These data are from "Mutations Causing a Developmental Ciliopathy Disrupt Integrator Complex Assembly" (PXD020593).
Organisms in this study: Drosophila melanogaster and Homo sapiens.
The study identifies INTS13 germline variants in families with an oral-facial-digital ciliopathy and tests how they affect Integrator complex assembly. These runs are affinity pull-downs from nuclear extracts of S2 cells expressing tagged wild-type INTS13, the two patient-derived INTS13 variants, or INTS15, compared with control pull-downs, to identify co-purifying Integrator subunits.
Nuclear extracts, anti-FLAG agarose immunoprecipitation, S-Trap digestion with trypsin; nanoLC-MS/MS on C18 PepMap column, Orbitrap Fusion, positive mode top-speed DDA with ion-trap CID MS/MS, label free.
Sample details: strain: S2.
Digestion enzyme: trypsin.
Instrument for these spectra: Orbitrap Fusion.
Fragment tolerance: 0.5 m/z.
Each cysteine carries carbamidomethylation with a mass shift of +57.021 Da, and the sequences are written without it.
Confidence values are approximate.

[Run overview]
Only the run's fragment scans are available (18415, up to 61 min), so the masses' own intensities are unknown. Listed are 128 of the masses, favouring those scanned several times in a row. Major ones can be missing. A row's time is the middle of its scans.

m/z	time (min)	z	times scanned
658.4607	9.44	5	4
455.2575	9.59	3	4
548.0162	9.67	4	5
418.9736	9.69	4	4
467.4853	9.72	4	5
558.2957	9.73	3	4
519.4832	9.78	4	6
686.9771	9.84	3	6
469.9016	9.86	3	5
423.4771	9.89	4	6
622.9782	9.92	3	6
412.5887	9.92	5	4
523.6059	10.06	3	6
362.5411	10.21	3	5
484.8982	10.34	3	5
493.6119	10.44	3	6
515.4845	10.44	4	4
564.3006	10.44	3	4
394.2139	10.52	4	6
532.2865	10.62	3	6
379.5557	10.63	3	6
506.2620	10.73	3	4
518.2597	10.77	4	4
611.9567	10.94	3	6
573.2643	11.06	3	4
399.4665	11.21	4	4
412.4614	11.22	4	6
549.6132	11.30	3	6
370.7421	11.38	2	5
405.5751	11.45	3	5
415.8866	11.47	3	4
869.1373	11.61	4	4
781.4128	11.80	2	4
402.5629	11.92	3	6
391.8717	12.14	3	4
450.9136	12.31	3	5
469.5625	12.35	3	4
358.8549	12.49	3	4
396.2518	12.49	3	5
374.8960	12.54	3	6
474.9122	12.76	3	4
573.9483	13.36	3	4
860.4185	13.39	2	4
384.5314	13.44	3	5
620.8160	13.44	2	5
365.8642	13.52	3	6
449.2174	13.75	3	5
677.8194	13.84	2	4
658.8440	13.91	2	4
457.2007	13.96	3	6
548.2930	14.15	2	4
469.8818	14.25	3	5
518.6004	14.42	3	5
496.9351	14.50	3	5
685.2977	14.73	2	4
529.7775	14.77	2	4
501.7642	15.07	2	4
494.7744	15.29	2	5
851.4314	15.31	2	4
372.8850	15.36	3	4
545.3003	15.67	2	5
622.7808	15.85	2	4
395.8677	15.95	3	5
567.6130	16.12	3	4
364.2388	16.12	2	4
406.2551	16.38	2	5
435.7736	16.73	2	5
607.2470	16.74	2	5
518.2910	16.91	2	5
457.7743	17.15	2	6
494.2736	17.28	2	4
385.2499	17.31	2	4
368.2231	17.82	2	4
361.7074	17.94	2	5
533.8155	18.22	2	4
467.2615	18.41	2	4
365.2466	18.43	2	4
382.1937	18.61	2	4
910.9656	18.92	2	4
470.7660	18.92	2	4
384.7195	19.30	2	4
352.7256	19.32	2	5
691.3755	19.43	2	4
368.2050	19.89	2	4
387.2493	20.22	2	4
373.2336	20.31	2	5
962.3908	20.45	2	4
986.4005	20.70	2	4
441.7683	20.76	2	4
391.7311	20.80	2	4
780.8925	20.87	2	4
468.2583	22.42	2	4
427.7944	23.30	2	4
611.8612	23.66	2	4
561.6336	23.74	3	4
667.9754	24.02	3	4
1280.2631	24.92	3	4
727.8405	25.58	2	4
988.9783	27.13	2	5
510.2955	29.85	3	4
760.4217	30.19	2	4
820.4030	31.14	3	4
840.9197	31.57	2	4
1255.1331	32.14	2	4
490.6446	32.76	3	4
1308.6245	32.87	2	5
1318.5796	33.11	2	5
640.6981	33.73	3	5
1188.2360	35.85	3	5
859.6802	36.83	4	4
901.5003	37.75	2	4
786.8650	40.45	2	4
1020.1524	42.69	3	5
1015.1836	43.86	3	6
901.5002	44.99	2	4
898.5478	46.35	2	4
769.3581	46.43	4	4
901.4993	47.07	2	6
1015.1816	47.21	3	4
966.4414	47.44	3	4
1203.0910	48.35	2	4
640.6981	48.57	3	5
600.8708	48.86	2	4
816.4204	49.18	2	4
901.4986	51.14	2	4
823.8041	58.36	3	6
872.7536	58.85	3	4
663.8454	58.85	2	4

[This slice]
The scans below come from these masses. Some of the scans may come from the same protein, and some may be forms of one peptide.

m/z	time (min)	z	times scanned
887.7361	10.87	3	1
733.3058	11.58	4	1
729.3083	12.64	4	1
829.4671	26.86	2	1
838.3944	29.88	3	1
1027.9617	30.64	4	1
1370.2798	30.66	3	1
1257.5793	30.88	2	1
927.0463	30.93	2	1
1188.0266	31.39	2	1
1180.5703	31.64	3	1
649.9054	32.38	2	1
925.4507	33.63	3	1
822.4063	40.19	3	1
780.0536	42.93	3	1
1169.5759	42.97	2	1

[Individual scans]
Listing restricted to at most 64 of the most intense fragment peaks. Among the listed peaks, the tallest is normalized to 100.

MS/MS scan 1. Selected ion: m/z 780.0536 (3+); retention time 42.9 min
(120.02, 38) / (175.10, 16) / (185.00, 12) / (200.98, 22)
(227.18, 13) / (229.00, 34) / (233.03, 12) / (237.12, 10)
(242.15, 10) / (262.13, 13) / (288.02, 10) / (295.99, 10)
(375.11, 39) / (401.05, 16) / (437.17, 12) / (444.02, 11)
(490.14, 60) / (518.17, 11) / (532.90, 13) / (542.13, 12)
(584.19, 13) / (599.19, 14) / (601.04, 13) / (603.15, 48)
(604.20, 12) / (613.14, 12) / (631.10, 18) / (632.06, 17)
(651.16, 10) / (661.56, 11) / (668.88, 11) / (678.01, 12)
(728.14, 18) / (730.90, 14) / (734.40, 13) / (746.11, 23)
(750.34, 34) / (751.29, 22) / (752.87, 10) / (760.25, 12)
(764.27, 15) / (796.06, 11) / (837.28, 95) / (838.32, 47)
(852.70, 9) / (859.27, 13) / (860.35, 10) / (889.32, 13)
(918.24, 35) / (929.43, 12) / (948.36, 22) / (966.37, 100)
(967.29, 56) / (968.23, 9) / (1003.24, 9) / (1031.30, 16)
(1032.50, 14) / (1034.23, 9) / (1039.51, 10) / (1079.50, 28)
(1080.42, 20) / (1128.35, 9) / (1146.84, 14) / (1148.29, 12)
Peak labels: y1 +R 175.10 | y2 +S 262.13 | y3 +L 375.11 | y4 +D 490.14 | y5 +L 603.15 | y6 +F 750.34 | y7 +S 837.28 | y8 +E 966.37 | y9 +I 1079.50 | b2 +VE 229.00 | b5 +PSE 542.13 | b6 +G 599.19 | b8 +FI 859.27 | b10 +DG 1031.30 | y8-H2O 948.36 | b11-H2O 1128.35 | a2 200.98 | immonium F 120.02 | y5+i 604.20 | y7+i 838.32 | y8+i 967.29 | y9+i 1080.42
Putative IDs: {"VEPSEGFIDGDLIESFLDLSR": 0.99}

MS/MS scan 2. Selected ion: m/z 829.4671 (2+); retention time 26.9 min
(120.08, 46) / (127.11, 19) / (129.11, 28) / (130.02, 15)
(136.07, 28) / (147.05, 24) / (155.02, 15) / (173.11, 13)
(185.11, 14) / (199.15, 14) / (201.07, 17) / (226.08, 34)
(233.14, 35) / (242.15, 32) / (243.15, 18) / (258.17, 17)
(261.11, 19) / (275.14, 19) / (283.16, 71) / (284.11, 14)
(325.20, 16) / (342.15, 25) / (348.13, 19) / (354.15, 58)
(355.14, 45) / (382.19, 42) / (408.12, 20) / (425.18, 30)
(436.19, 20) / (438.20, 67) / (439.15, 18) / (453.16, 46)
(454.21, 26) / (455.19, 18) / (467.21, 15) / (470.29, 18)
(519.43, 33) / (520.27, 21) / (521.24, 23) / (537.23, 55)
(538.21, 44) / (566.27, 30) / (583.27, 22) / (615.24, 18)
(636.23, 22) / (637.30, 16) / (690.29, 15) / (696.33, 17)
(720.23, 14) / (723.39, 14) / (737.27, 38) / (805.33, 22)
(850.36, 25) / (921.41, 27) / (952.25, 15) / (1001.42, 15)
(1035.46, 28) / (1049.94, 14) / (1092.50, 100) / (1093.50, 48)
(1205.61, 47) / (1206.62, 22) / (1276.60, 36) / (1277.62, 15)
Peak labels: y1 +K 147.05 | y2 +Q 275.14 | y3 +Y 438.20 | y4 +V 537.23 | y5 +V 636.23 | y7 +LT 850.36 | y9 +NA 1035.46 | y10 +G 1092.50 | y11 +L 1205.61 | y12 +A 1276.60 | b2 +GP 155.02 | b3 +Q 283.16 | b4 +V 382.19 | b5 +A 453.16 | b6 +L 566.27 | b5-NH3 436.19 | a2 127.11 | a4 354.15 | a5 425.18 | b8-NH3 or y6-NH3 720.23 | b8 or y6 737.27 | y8 or b10 921.41 | immonium Y 136.07 | y3+i 439.15 | y10+i 1093.50 | y11+i 1206.62 | y12+i 1277.62
Putative IDs: {"GPQVALGNALTVVYQK": 0.99}

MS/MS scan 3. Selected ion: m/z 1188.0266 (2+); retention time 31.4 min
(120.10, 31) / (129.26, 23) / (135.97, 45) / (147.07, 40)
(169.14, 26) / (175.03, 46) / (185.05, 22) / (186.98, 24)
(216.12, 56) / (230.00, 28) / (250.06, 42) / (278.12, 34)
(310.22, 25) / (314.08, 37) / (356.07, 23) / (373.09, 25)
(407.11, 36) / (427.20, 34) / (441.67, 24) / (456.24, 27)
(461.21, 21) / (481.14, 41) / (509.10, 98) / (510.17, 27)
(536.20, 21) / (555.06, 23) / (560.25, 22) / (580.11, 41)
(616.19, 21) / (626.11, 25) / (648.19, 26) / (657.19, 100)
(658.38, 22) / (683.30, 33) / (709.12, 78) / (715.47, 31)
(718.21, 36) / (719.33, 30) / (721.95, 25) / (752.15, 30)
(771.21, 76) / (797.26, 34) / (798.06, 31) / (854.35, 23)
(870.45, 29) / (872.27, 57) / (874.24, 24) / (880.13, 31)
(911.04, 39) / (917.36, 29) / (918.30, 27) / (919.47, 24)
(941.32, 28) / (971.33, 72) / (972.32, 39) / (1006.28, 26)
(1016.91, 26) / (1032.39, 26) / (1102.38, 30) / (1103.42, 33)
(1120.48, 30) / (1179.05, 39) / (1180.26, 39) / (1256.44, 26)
Peak labels: y1 +K 147.07 | y2 +Y 310.22 | y4 +SY 560.25 | y5 +P 657.19 | y6 +N 771.21 | y7 +V 870.45 | y8 +T 971.33 | y9 +M 1102.38 | b2 +NY 278.12 | b3 +E 407.11 | b4 +E 536.20 | b6 +NF 797.26 | y3-NH3 456.24 | y14-H2O²⁺ 854.35 | b10-NH3 1256.44 | a2 250.06 | precursor-H2O²⁺ 1179.05 | immonium F 120.10 | immonium Y 135.97 | y5+i 658.38 | y8+i 972.32
Putative IDs: {"NYEENFTFEVMTVNPSYYK": 0.99}

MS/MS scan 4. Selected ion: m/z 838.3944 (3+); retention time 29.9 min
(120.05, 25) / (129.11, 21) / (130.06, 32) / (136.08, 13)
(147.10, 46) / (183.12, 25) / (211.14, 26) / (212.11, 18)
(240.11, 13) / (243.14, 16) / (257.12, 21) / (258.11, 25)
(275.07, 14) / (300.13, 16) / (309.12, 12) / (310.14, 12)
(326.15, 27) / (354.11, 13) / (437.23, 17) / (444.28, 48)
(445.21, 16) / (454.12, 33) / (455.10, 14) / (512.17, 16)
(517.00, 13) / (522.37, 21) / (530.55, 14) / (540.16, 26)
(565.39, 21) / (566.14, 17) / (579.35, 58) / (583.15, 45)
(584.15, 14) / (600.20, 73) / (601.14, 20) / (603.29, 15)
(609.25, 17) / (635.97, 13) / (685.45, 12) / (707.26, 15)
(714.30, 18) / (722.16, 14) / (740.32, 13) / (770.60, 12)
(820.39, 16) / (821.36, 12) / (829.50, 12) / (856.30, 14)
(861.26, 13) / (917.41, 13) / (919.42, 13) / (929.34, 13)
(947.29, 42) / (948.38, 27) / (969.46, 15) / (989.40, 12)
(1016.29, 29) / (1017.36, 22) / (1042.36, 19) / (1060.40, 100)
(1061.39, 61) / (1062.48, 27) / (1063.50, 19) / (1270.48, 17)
Peak labels: y1 +Q 147.10 | y2 +Q 275.07 | y5 +PNN 600.20 | y6 +N 714.30 | b5 540.16 | b8 +PYF 947.29 | b9 +L 1060.40 | b10²⁺ +P 579.35 | b11 +I 1270.48 | b11²⁺ 635.97 | b12²⁺ +V 685.45 | y5-NH3 583.15 | b8-H2O 929.34 | b9-H2O 1042.36 | a5 512.17 | a6 609.25 | immonium F 120.05 | immonium Y 136.08 | y5-NH3+i 584.15 | y5+i 601.14 | b8+i 948.38 | b9+i 1061.39
Putative IDs: {"EAMAHPYFLPIVNGQMNPNNQQ": 0.99}

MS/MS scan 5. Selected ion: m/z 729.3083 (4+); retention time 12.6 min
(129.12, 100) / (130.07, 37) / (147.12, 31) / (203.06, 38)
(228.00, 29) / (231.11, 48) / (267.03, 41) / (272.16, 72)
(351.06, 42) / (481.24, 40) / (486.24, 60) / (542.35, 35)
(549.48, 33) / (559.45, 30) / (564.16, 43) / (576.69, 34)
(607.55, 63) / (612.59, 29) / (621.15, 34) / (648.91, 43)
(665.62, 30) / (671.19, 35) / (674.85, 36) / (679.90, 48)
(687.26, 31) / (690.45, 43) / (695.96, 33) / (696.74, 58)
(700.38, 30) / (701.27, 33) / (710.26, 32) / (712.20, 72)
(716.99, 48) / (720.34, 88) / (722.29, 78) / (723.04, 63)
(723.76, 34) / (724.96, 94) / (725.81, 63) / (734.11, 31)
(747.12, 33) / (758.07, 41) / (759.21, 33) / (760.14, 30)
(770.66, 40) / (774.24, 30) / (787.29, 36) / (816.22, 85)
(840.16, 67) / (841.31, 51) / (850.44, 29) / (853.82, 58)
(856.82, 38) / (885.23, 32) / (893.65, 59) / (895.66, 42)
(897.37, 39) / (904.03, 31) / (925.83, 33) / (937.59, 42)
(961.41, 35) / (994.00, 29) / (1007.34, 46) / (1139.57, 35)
Peak labels: y2 +PR 272.16 | y4 +YE 564.16 | y5 +H 701.27 | y7 +PY 961.41 | y13²⁺ 850.44 | y16²⁺ +NLS 1007.34 | b2 +HE 267.03 | b6 700.38 | b12²⁺ 665.62 | b13²⁺ +N 722.29 | precursor-H2O⁴⁺ 724.96
Putative IDs: {"HEMSSQNSNLSNNHDEEPYHYEPR": 0.99}

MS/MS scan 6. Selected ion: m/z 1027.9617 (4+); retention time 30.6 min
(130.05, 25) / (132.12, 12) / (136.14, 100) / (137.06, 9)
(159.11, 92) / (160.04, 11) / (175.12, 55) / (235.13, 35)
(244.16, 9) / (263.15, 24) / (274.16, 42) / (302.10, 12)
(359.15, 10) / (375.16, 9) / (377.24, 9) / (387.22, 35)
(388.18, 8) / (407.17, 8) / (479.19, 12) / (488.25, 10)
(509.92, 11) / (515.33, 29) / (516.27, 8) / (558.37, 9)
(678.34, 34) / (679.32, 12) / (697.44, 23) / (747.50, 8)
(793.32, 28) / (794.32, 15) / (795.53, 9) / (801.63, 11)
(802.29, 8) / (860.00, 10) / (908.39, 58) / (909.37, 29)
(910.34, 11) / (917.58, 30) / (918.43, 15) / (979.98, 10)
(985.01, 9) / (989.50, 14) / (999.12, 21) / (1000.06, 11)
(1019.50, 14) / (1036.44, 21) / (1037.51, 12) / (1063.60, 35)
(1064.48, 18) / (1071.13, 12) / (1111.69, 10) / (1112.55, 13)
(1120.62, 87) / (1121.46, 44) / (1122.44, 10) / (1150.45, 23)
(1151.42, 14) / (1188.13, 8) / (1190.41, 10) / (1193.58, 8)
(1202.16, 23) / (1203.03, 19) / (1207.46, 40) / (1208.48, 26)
Peak labels: y1 +R 175.12 | y2 +V 274.16 | y3 +L 387.22 | y4 +Q 515.33 | y5 +Y 678.34 | y6 +D 793.32 | y7 +D 908.39 | y8 +Q 1036.44 | y9 +N 1150.45 | y10 +G 1207.46 | y11²⁺ +W 697.44 | b2 +VY 263.15 | b4 +TD 479.19 | b14²⁺ 860.00 | b15²⁺ +D 917.58 | b16²⁺ +Y 999.12 | b17²⁺ +E 1063.60 | b18²⁺ +N 1120.62 | b19²⁺ +Y 1202.16 | a2 235.13 | immonium Y 136.14 | immonium W 159.11 | y3+i 388.18 | y4+i 516.27 | y5+i 679.32 | y6+i 794.32 | y7+i 909.37 | y8+i 1037.51 | y9+i 1151.42 | y10+i 1208.48
Putative IDs: {"VYTDVNAHKPDEYWDYENYVVDWGNQDDYQLVR": 0.99}

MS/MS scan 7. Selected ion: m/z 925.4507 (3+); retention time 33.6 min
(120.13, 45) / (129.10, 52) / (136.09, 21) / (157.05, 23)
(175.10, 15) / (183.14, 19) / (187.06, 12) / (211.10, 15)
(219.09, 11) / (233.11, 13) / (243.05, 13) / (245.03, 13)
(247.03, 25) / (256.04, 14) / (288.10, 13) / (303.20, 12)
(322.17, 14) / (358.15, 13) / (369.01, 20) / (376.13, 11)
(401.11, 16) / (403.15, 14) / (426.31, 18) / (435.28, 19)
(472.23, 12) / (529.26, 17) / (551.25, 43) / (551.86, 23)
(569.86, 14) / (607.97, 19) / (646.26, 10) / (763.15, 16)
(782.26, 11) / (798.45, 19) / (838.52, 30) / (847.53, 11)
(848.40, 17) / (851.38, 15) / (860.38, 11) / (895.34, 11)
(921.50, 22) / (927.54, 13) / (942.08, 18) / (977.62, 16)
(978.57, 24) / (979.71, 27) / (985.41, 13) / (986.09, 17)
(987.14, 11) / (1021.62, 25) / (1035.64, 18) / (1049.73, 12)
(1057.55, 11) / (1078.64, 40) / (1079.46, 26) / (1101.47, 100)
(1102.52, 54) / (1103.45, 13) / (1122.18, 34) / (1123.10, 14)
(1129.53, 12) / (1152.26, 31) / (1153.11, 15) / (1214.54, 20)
Peak labels: y1 +R 175.10 | y2 +K 303.20 | y5 +TLE 646.26 | y9 1101.47 | y9²⁺ 551.25 | y10 +L 1214.54 | y10²⁺ 607.97 | y12²⁺ +YF 763.15 | y13²⁺ +A 798.45 | y14²⁺ +V 848.40 | y15²⁺ +F 921.50 | y16²⁺ +Q 985.41 | y18²⁺ +GE 1078.64 | y19²⁺ +S 1122.18 | b2 +GV 157.05 | b3 +M 288.10 | b4 +D 403.15 | b17-H2O²⁺ 927.54 | a2 129.10 | immonium F 120.13 | immonium Y 136.09 | y9+i 1102.52
Putative IDs: {"GVMDESGEQFVAYFLPTEQTLEKR": 0.99}

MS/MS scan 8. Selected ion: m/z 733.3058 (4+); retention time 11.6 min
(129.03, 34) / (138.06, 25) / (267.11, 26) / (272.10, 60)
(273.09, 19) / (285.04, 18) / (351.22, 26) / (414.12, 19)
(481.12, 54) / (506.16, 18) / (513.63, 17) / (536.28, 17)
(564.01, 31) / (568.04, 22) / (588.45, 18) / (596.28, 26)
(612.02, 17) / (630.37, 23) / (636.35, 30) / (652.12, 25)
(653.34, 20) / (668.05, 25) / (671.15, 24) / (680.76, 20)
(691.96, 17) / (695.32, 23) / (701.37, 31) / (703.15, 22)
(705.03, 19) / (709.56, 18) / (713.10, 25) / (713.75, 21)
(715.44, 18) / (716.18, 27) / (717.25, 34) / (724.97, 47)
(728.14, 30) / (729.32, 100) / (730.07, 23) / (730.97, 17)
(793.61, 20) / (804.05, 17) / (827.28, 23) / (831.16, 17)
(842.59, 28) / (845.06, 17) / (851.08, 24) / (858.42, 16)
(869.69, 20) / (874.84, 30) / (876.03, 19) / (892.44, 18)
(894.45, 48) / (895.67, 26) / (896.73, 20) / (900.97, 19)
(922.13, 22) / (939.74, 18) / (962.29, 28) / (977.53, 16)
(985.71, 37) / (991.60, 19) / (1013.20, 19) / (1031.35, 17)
Against scan 5, the neutral mass is about 15.99 Da heavier. Recurring here: that scan's b2, y2, y4 and y5. Moved by the same mass: that scan's b6 to 716.18.
Peak labels: y2 +PR 272.10 | y4 +YE 564.01 | y5 +H 701.37 | y5²⁺ 351.22 | y7²⁺ +PY 481.12 | y12²⁺ 793.61 | b2 +HE 267.11 | b3 +M(+15.99) 414.12 | b6 +SSQ 716.18 | b9 +NSN 1031.35 | b17²⁺ 985.71
Putative IDs: {"HEM(+15.99)SSQNSNLSNNHDEEPYHYEPR": 0.99}

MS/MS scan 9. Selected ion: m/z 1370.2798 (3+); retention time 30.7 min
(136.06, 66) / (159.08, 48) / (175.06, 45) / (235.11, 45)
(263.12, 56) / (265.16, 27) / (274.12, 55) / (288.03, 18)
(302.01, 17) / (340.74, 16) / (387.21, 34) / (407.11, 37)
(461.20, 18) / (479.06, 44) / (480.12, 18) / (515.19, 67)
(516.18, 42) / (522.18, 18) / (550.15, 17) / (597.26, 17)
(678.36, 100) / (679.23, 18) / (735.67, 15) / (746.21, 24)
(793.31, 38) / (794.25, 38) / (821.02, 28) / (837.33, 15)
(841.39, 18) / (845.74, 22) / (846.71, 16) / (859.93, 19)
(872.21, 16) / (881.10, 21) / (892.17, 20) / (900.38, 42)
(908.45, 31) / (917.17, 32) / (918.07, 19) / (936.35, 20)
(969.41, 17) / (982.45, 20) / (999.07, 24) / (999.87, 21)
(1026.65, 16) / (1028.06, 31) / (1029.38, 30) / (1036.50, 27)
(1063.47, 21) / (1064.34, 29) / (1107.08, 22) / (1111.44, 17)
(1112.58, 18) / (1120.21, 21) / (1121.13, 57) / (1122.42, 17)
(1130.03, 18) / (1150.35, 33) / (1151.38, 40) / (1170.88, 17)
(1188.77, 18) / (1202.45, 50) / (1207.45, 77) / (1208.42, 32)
Same neutral mass as scan 6, in a different charge state and at about the same time. Shared peaks include scan 6's y3, y4, y5, y6, y7, y8, y9 and y10.
Peak labels: y1 +R 175.06 | y2 +V 274.12 | y3 +L 387.21 | y4 +Q 515.19 | y5 +Y 678.36 | y6 +D 793.31 | y7 +D 908.45 | y8 +Q 1036.50 | y9 +N 1150.35 | y10 +G 1207.45 | b2 +VY 263.12 | b4 +TD 479.06 | b8 900.38 | b14²⁺ 859.93 | b16²⁺ +DY 999.07 | b17²⁺ +E 1063.47 | b19²⁺ +NY 1202.45 | b4-H2O 461.20 | b18-H2O²⁺ 1111.44 | a2 235.11 | immonium Y 136.06 | immonium W 159.08 | b4+i 480.12 | y5+i 679.23 | y10+i 1208.42
Putative IDs: {"VYTDVNAHKPDEYWDYENYVVDWGNQDDYQLVR": 0.99}

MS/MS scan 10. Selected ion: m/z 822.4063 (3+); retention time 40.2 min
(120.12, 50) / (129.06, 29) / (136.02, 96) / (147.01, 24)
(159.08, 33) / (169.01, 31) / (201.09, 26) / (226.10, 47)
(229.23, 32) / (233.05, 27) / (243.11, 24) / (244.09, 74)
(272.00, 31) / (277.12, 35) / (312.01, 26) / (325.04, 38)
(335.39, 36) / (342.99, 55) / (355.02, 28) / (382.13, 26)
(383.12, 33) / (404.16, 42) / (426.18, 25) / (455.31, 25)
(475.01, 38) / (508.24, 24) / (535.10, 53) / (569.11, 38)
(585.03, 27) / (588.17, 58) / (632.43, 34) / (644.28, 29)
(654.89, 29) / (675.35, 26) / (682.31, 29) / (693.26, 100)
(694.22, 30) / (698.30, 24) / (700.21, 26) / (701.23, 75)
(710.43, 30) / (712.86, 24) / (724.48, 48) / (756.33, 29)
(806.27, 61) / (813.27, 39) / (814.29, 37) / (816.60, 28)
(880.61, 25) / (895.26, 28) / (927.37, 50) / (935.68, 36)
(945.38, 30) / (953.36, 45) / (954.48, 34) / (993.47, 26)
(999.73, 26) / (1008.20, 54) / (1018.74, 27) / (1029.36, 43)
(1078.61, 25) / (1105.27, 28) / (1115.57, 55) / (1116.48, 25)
Peak labels: y1 +K 147.01 | y5 535.10 | y7 +GT 693.26 | y8 +L 806.27 | y9 +F 953.36 | b2 +YL 277.12 | b10 1105.27 | b12²⁺ +YM 700.21 | y1-H2O 129.06 | b6-NH3 or y7-H2O 675.35 | precursor-H2O³⁺ 816.60 | immonium F 120.12 | immonium Y 136.02 | y7+i 694.22 | y9+i 954.48
Putative IDs: {"YLLGNMDGQLYMLFLGTAETSK": 0.90}

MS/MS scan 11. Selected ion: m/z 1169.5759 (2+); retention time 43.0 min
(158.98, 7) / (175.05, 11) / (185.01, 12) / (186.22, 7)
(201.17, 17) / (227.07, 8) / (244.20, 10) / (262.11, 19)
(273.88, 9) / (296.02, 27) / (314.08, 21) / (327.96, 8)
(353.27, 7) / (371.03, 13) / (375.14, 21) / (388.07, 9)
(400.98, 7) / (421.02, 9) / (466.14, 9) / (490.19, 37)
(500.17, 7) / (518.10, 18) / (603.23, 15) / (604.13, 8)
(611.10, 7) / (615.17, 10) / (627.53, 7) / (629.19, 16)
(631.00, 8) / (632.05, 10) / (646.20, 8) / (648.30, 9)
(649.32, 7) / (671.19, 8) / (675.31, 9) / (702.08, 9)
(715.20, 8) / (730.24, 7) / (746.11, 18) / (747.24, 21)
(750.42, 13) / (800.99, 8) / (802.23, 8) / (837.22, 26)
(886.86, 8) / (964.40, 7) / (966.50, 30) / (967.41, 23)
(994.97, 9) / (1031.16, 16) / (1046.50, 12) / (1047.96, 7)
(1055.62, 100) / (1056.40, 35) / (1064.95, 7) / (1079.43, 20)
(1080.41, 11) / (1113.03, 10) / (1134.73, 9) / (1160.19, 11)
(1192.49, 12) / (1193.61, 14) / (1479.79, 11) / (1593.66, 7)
Same neutral mass as scan 1, in a different charge state and at about the same time. The peaks in common include that scan's y2, y3, y4, y5, y6, y7, y8 and y9.
Peak labels: y1 +R 175.05 | y2 +S 262.11 | y3 +L 375.14 | y4 +D 490.19 | y5 +L 603.23 | y6 +F 750.42 | y7 +S 837.22 | y8 +E 966.50 | y9 +I 1079.43 | y10 +L 1192.49 | y13 +DGD 1479.79 | y19²⁺ 1055.62 | b7 746.11 | b10 +IDG 1031.16 | y19-H2O²⁺ 1046.50 | a2 201.17 | y8+i 967.41 | y9+i 1080.41
Putative IDs: {"VEPSEGFIDGDLIESFLDLSR": 0.99}

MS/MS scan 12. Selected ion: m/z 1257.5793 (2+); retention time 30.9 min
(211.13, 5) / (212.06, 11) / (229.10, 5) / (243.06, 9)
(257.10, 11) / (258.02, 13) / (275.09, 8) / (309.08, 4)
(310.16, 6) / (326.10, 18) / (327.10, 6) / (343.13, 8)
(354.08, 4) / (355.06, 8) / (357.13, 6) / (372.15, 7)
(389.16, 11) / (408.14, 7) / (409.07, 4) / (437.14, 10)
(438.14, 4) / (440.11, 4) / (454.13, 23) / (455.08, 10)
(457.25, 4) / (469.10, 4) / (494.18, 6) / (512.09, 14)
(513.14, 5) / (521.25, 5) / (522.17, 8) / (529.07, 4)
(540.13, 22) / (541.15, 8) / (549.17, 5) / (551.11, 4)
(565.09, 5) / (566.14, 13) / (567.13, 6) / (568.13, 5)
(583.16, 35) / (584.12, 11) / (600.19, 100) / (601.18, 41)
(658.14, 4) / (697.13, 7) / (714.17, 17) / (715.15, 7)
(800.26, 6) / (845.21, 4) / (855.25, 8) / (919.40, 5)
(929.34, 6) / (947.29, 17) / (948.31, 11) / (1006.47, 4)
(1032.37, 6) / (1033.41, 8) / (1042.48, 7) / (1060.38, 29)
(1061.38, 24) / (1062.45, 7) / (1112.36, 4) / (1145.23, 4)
Compared with scan 4, this peptide measures about 0.98 Da heavier. The peaks in common include that scan's b5, b8, b9, y2, y5 and y6.
Peak labels: y2 +QQ 275.09 | y3 +N 389.16 | y5 +PN 600.19 | y6 +N 714.17 | y7 +M 845.21 | y10 +N(+0.98)GQ 1145.23 | b5 540.13 | b7 +PY 800.26 | b8 +F 947.29 | b9 +L 1060.38 | y2-H2O 257.10 | y2-NH3 258.02 | y3-NH3 372.15 | y5-NH3 583.16 | y6-NH3 697.13 | b5-H2O 522.17 | b8-H2O 929.34 | b9-H2O 1042.48 | a5 512.09 | a8 919.40 | a9 1032.37 | b5+i 541.15 | y5-NH3+i 584.12 | y5+i 601.18 | y6+i 715.15 | b8+i 948.31 | b9+i 1061.38
Putative IDs: {"EAMAHPYFLPIVN(+0.98)GQMNPNNQQ": 0.90}

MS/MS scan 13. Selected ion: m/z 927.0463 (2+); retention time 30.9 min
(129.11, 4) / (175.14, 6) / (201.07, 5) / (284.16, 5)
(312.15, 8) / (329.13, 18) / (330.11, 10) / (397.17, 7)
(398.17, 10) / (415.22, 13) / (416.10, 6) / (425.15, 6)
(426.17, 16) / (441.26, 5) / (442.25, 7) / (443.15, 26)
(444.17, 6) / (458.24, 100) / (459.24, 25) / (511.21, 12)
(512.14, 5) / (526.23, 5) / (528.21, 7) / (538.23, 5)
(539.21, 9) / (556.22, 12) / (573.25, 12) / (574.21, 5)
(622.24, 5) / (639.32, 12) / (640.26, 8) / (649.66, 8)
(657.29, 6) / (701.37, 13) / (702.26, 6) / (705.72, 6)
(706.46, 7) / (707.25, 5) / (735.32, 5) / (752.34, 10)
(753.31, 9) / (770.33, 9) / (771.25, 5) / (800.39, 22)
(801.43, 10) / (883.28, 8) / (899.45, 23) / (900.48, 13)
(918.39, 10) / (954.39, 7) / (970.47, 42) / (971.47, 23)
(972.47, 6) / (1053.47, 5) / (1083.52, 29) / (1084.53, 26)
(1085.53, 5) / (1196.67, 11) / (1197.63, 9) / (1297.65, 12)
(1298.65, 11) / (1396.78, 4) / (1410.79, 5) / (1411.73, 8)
Peak labels: y1 +R 175.14 | y4 +PVS 458.24 | y5 +D 573.25 | y6 +K 701.37 | y7 +V 800.39 | y8 +V 899.45 | y9 +A 970.47 | y10 +L 1083.52 | y11 +L 1196.67 | y12 +T 1297.65 | y13 +I 1410.79 | b4 330.11 | b5 +I 443.15 | b6 +I 556.22 | b7 +T 657.29 | b8 +L 770.33 | b10 +LA 954.39 | b11 +V 1053.47 | y4-NH3 441.26 | b4-H2O 312.15 | b5-H2O 425.15 | b5-NH3 426.17 | b6-H2O 538.23 | b6-NH3 539.21 | b7-H2O 639.32 | b8-H2O 752.34 | a5 415.22 | a6 528.21 | b5+i 444.17 | y4+i 459.24 | y5+i 574.21 | y6+i 702.26 | b8+i 771.25 | y7+i 801.43 | y8+i 900.48 | y9+i 971.47 | y11+i 1197.63 | y12+i 1298.65
Putative IDs: {"GGTNIITLLAVVKDPVSR": 0.99}

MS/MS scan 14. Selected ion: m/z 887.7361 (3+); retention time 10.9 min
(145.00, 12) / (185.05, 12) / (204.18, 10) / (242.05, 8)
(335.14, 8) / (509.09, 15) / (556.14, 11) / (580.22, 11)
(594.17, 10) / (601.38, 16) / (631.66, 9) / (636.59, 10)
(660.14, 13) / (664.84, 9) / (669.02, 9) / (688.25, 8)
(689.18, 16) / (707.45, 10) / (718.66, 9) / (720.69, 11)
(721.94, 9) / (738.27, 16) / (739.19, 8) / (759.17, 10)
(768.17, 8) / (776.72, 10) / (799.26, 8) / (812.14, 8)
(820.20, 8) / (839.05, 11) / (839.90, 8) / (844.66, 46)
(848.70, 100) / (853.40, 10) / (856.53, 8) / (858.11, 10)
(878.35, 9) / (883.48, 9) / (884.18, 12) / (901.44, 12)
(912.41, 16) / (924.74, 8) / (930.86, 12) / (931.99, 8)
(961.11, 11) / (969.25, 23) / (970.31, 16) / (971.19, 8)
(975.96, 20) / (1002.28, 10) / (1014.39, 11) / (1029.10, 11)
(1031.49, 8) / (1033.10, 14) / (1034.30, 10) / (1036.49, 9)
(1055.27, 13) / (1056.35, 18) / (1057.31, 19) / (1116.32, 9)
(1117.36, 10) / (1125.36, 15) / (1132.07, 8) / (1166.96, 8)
Peak labels: y2 +GK 204.18 | y3 +M 335.14 | y5 +SS 509.09 | y6 +A 580.22 | y8 +SA 738.27 | y10 +SS 912.41 | y11 +G 969.25 | y12 +S 1056.35 | y25²⁺ 1116.32 | b2 +LA 185.05 | b9 856.53 | b11 +AS 1014.39 | y8+i 739.19 | y11+i 970.31
Putative IDs: {"LATGSTTSHASTSSTSGASGSSSAASSMGK": 0.99}

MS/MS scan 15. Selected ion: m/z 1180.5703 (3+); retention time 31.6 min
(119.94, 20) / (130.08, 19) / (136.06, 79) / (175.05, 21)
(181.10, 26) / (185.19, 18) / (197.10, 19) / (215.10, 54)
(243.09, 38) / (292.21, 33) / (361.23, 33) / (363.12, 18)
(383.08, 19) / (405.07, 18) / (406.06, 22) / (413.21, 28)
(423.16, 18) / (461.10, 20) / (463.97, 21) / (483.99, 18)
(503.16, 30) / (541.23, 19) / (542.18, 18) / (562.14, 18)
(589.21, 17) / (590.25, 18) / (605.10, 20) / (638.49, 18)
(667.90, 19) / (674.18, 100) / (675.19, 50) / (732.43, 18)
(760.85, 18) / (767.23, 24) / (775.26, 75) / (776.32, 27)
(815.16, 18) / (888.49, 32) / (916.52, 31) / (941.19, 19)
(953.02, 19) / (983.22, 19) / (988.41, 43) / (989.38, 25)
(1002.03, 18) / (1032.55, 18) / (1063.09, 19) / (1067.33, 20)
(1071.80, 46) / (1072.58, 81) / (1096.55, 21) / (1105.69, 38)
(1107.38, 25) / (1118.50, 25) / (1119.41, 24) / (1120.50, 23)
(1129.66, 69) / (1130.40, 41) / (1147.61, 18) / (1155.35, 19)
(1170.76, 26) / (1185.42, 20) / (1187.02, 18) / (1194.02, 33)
Peak labels: y1 +R 175.05 | y3 +SV 361.23 | y3²⁺ 181.10 | y6 +PTD 674.18 | y7 +T 775.26 | y8 +L 888.49 | y10 +ET 1118.50 | y17²⁺ 988.41 | y19²⁺ +PA 1071.80 | y20²⁺ +D 1129.66 | b2 +EL 243.09 | b3 +Y 406.06 | b5 +QA 605.10 | y19-H2O²⁺ 1063.09 | a2 215.10 | immonium Y 136.06 | y6+i 675.19 | y7+i 776.32
Putative IDs: {"ELYQADSM(+15.99)TLLDPADEKLLEEETLTPTDSVR picked at isotope +1": 0.90}

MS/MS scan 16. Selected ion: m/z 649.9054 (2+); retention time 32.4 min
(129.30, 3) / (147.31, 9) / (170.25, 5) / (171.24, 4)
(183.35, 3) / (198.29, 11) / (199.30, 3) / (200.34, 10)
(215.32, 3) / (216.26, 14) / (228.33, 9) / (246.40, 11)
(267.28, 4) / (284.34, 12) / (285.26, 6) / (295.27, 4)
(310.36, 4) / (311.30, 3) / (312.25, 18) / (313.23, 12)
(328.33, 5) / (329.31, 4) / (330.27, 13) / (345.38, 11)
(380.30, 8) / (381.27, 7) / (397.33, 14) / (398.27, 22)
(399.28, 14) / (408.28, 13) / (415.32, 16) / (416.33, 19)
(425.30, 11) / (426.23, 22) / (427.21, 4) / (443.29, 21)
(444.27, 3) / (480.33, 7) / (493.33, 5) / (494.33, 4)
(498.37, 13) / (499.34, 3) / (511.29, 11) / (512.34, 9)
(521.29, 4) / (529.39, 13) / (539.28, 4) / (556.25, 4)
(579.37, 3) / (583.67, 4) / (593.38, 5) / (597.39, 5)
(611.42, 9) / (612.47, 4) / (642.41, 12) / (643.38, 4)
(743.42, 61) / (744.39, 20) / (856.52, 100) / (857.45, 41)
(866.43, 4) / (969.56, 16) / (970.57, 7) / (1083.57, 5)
Compared with scan 13, this peptide measures about 554.28 Da lighter. Shared peaks include scan 13's b4, b5 and b6. Moved by the same mass: scan 13's b8 to 216.26 (b3 here), y6 to 147.31 (y1 here), y7 to 246.40 (y2 here), y8 to 345.38 (y3 here), y9 to 416.33 (y4 here).
Peak labels: y1 +K 147.31 | y2 +V 246.40 | y3 +V 345.38 | y4 +A 416.33 | y5 +L 529.39 | y6 +L 642.41 | y7 +T 743.42 | y8 +I 856.52 | y9 +I 969.56 | b3 +GGT 216.26 | b4 +N 330.27 | b5 +I 443.29 | b6 +I 556.25 | y2-H2O 228.33 | y3-NH3 328.33 | y4-H2O 398.27 | y5-H2O 511.29 | b3-H2O 198.29 | b4-H2O 312.25 | b5-H2O 425.30 | b5-NH3 426.23 | b6-NH3 539.28 | b9-NH3 866.43 | a5 415.32 | b5-NH3+i 427.21 | b5+i 444.27 | y6+i 643.38 | y7+i 744.39 | y8+i 857.45 | y9+i 970.57
Putative IDs: {"GGTNIITLLAVVK": 0.99}

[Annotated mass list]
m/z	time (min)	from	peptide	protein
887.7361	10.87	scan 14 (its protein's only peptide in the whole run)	LATGSTTSHASTSSTSGASGSSSAASSMGK	lmgB (rests on one peptide)
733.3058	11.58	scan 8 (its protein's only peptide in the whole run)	HEM(+15.99)SSQNSNLSNNHDEEPYHYEPR	enc (rests on one peptide)
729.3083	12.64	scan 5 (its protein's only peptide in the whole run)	HEMSSQNSNLSNNHDEEPYHYEPR	enc (rests on one peptide)
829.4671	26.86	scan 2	GPQVALGNALTVVYQK	Dp1
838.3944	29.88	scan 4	EAMAHPYFLPIVNGQMNPNNQQ	CkIIalpha
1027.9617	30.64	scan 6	VYTDVNAHKPDEYWDYENYVVDWGNQDDYQLVR	CkIIalpha
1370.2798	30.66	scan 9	VYTDVNAHKPDEYWDYENYVVDWGNQDDYQLVR	CkIIalpha
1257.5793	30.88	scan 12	EAMAHPYFLPIVN(+0.98)GQMNPNNQQ	CkIIalpha
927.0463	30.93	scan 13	GGTNIITLLAVVKDPVSR	CkIIalpha
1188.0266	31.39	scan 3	NYEENFTFEVMTVNPSYYK	Dp1
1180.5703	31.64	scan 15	ELYQADSM(+15.99)TLLDPADEKLLEEETLTPTDSVR picked at isotope +1	atms
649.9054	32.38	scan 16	GGTNIITLLAVVK	CkIIalpha
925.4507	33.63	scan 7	GVMDESGEQFVAYFLPTEQTLEKR	atms
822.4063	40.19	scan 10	YLLGNMDGQLYMLFLGTAETSK	pic
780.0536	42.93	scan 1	VEPSEGFIDGDLIESFLDLSR	pic
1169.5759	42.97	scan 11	VEPSEGFIDGDLIESFLDLSR	pic

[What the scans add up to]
- Scans 1, 10 and 11: 2 peptides of DNA damage-binding protein 1 (pic, Q9XYZ5). These scans cover residues 271-292 and 1083-1103 of its 1140 residues.
- Scans 2 and 3: 2 peptides of Drosophila dodeca-satellite protein 1 (Dp1, Q9U982). These scans cover residues 363-378 and 446-464 of its 1301 residues.
- Scans 4, 6, 9, 12, 13 and 16: 4 peptides of Casein kinase II subunit alpha (CkIIalpha, P08181). These scans cover residues 9-41, 88-105 and 315-336 of its 336 residues.
- Scans 7 and 15: 2 peptides of RNA polymerase II-associated factor 1 homolog (atms, Q9VN55). These scans cover residues 89-119 and 248-271 of its 538 residues.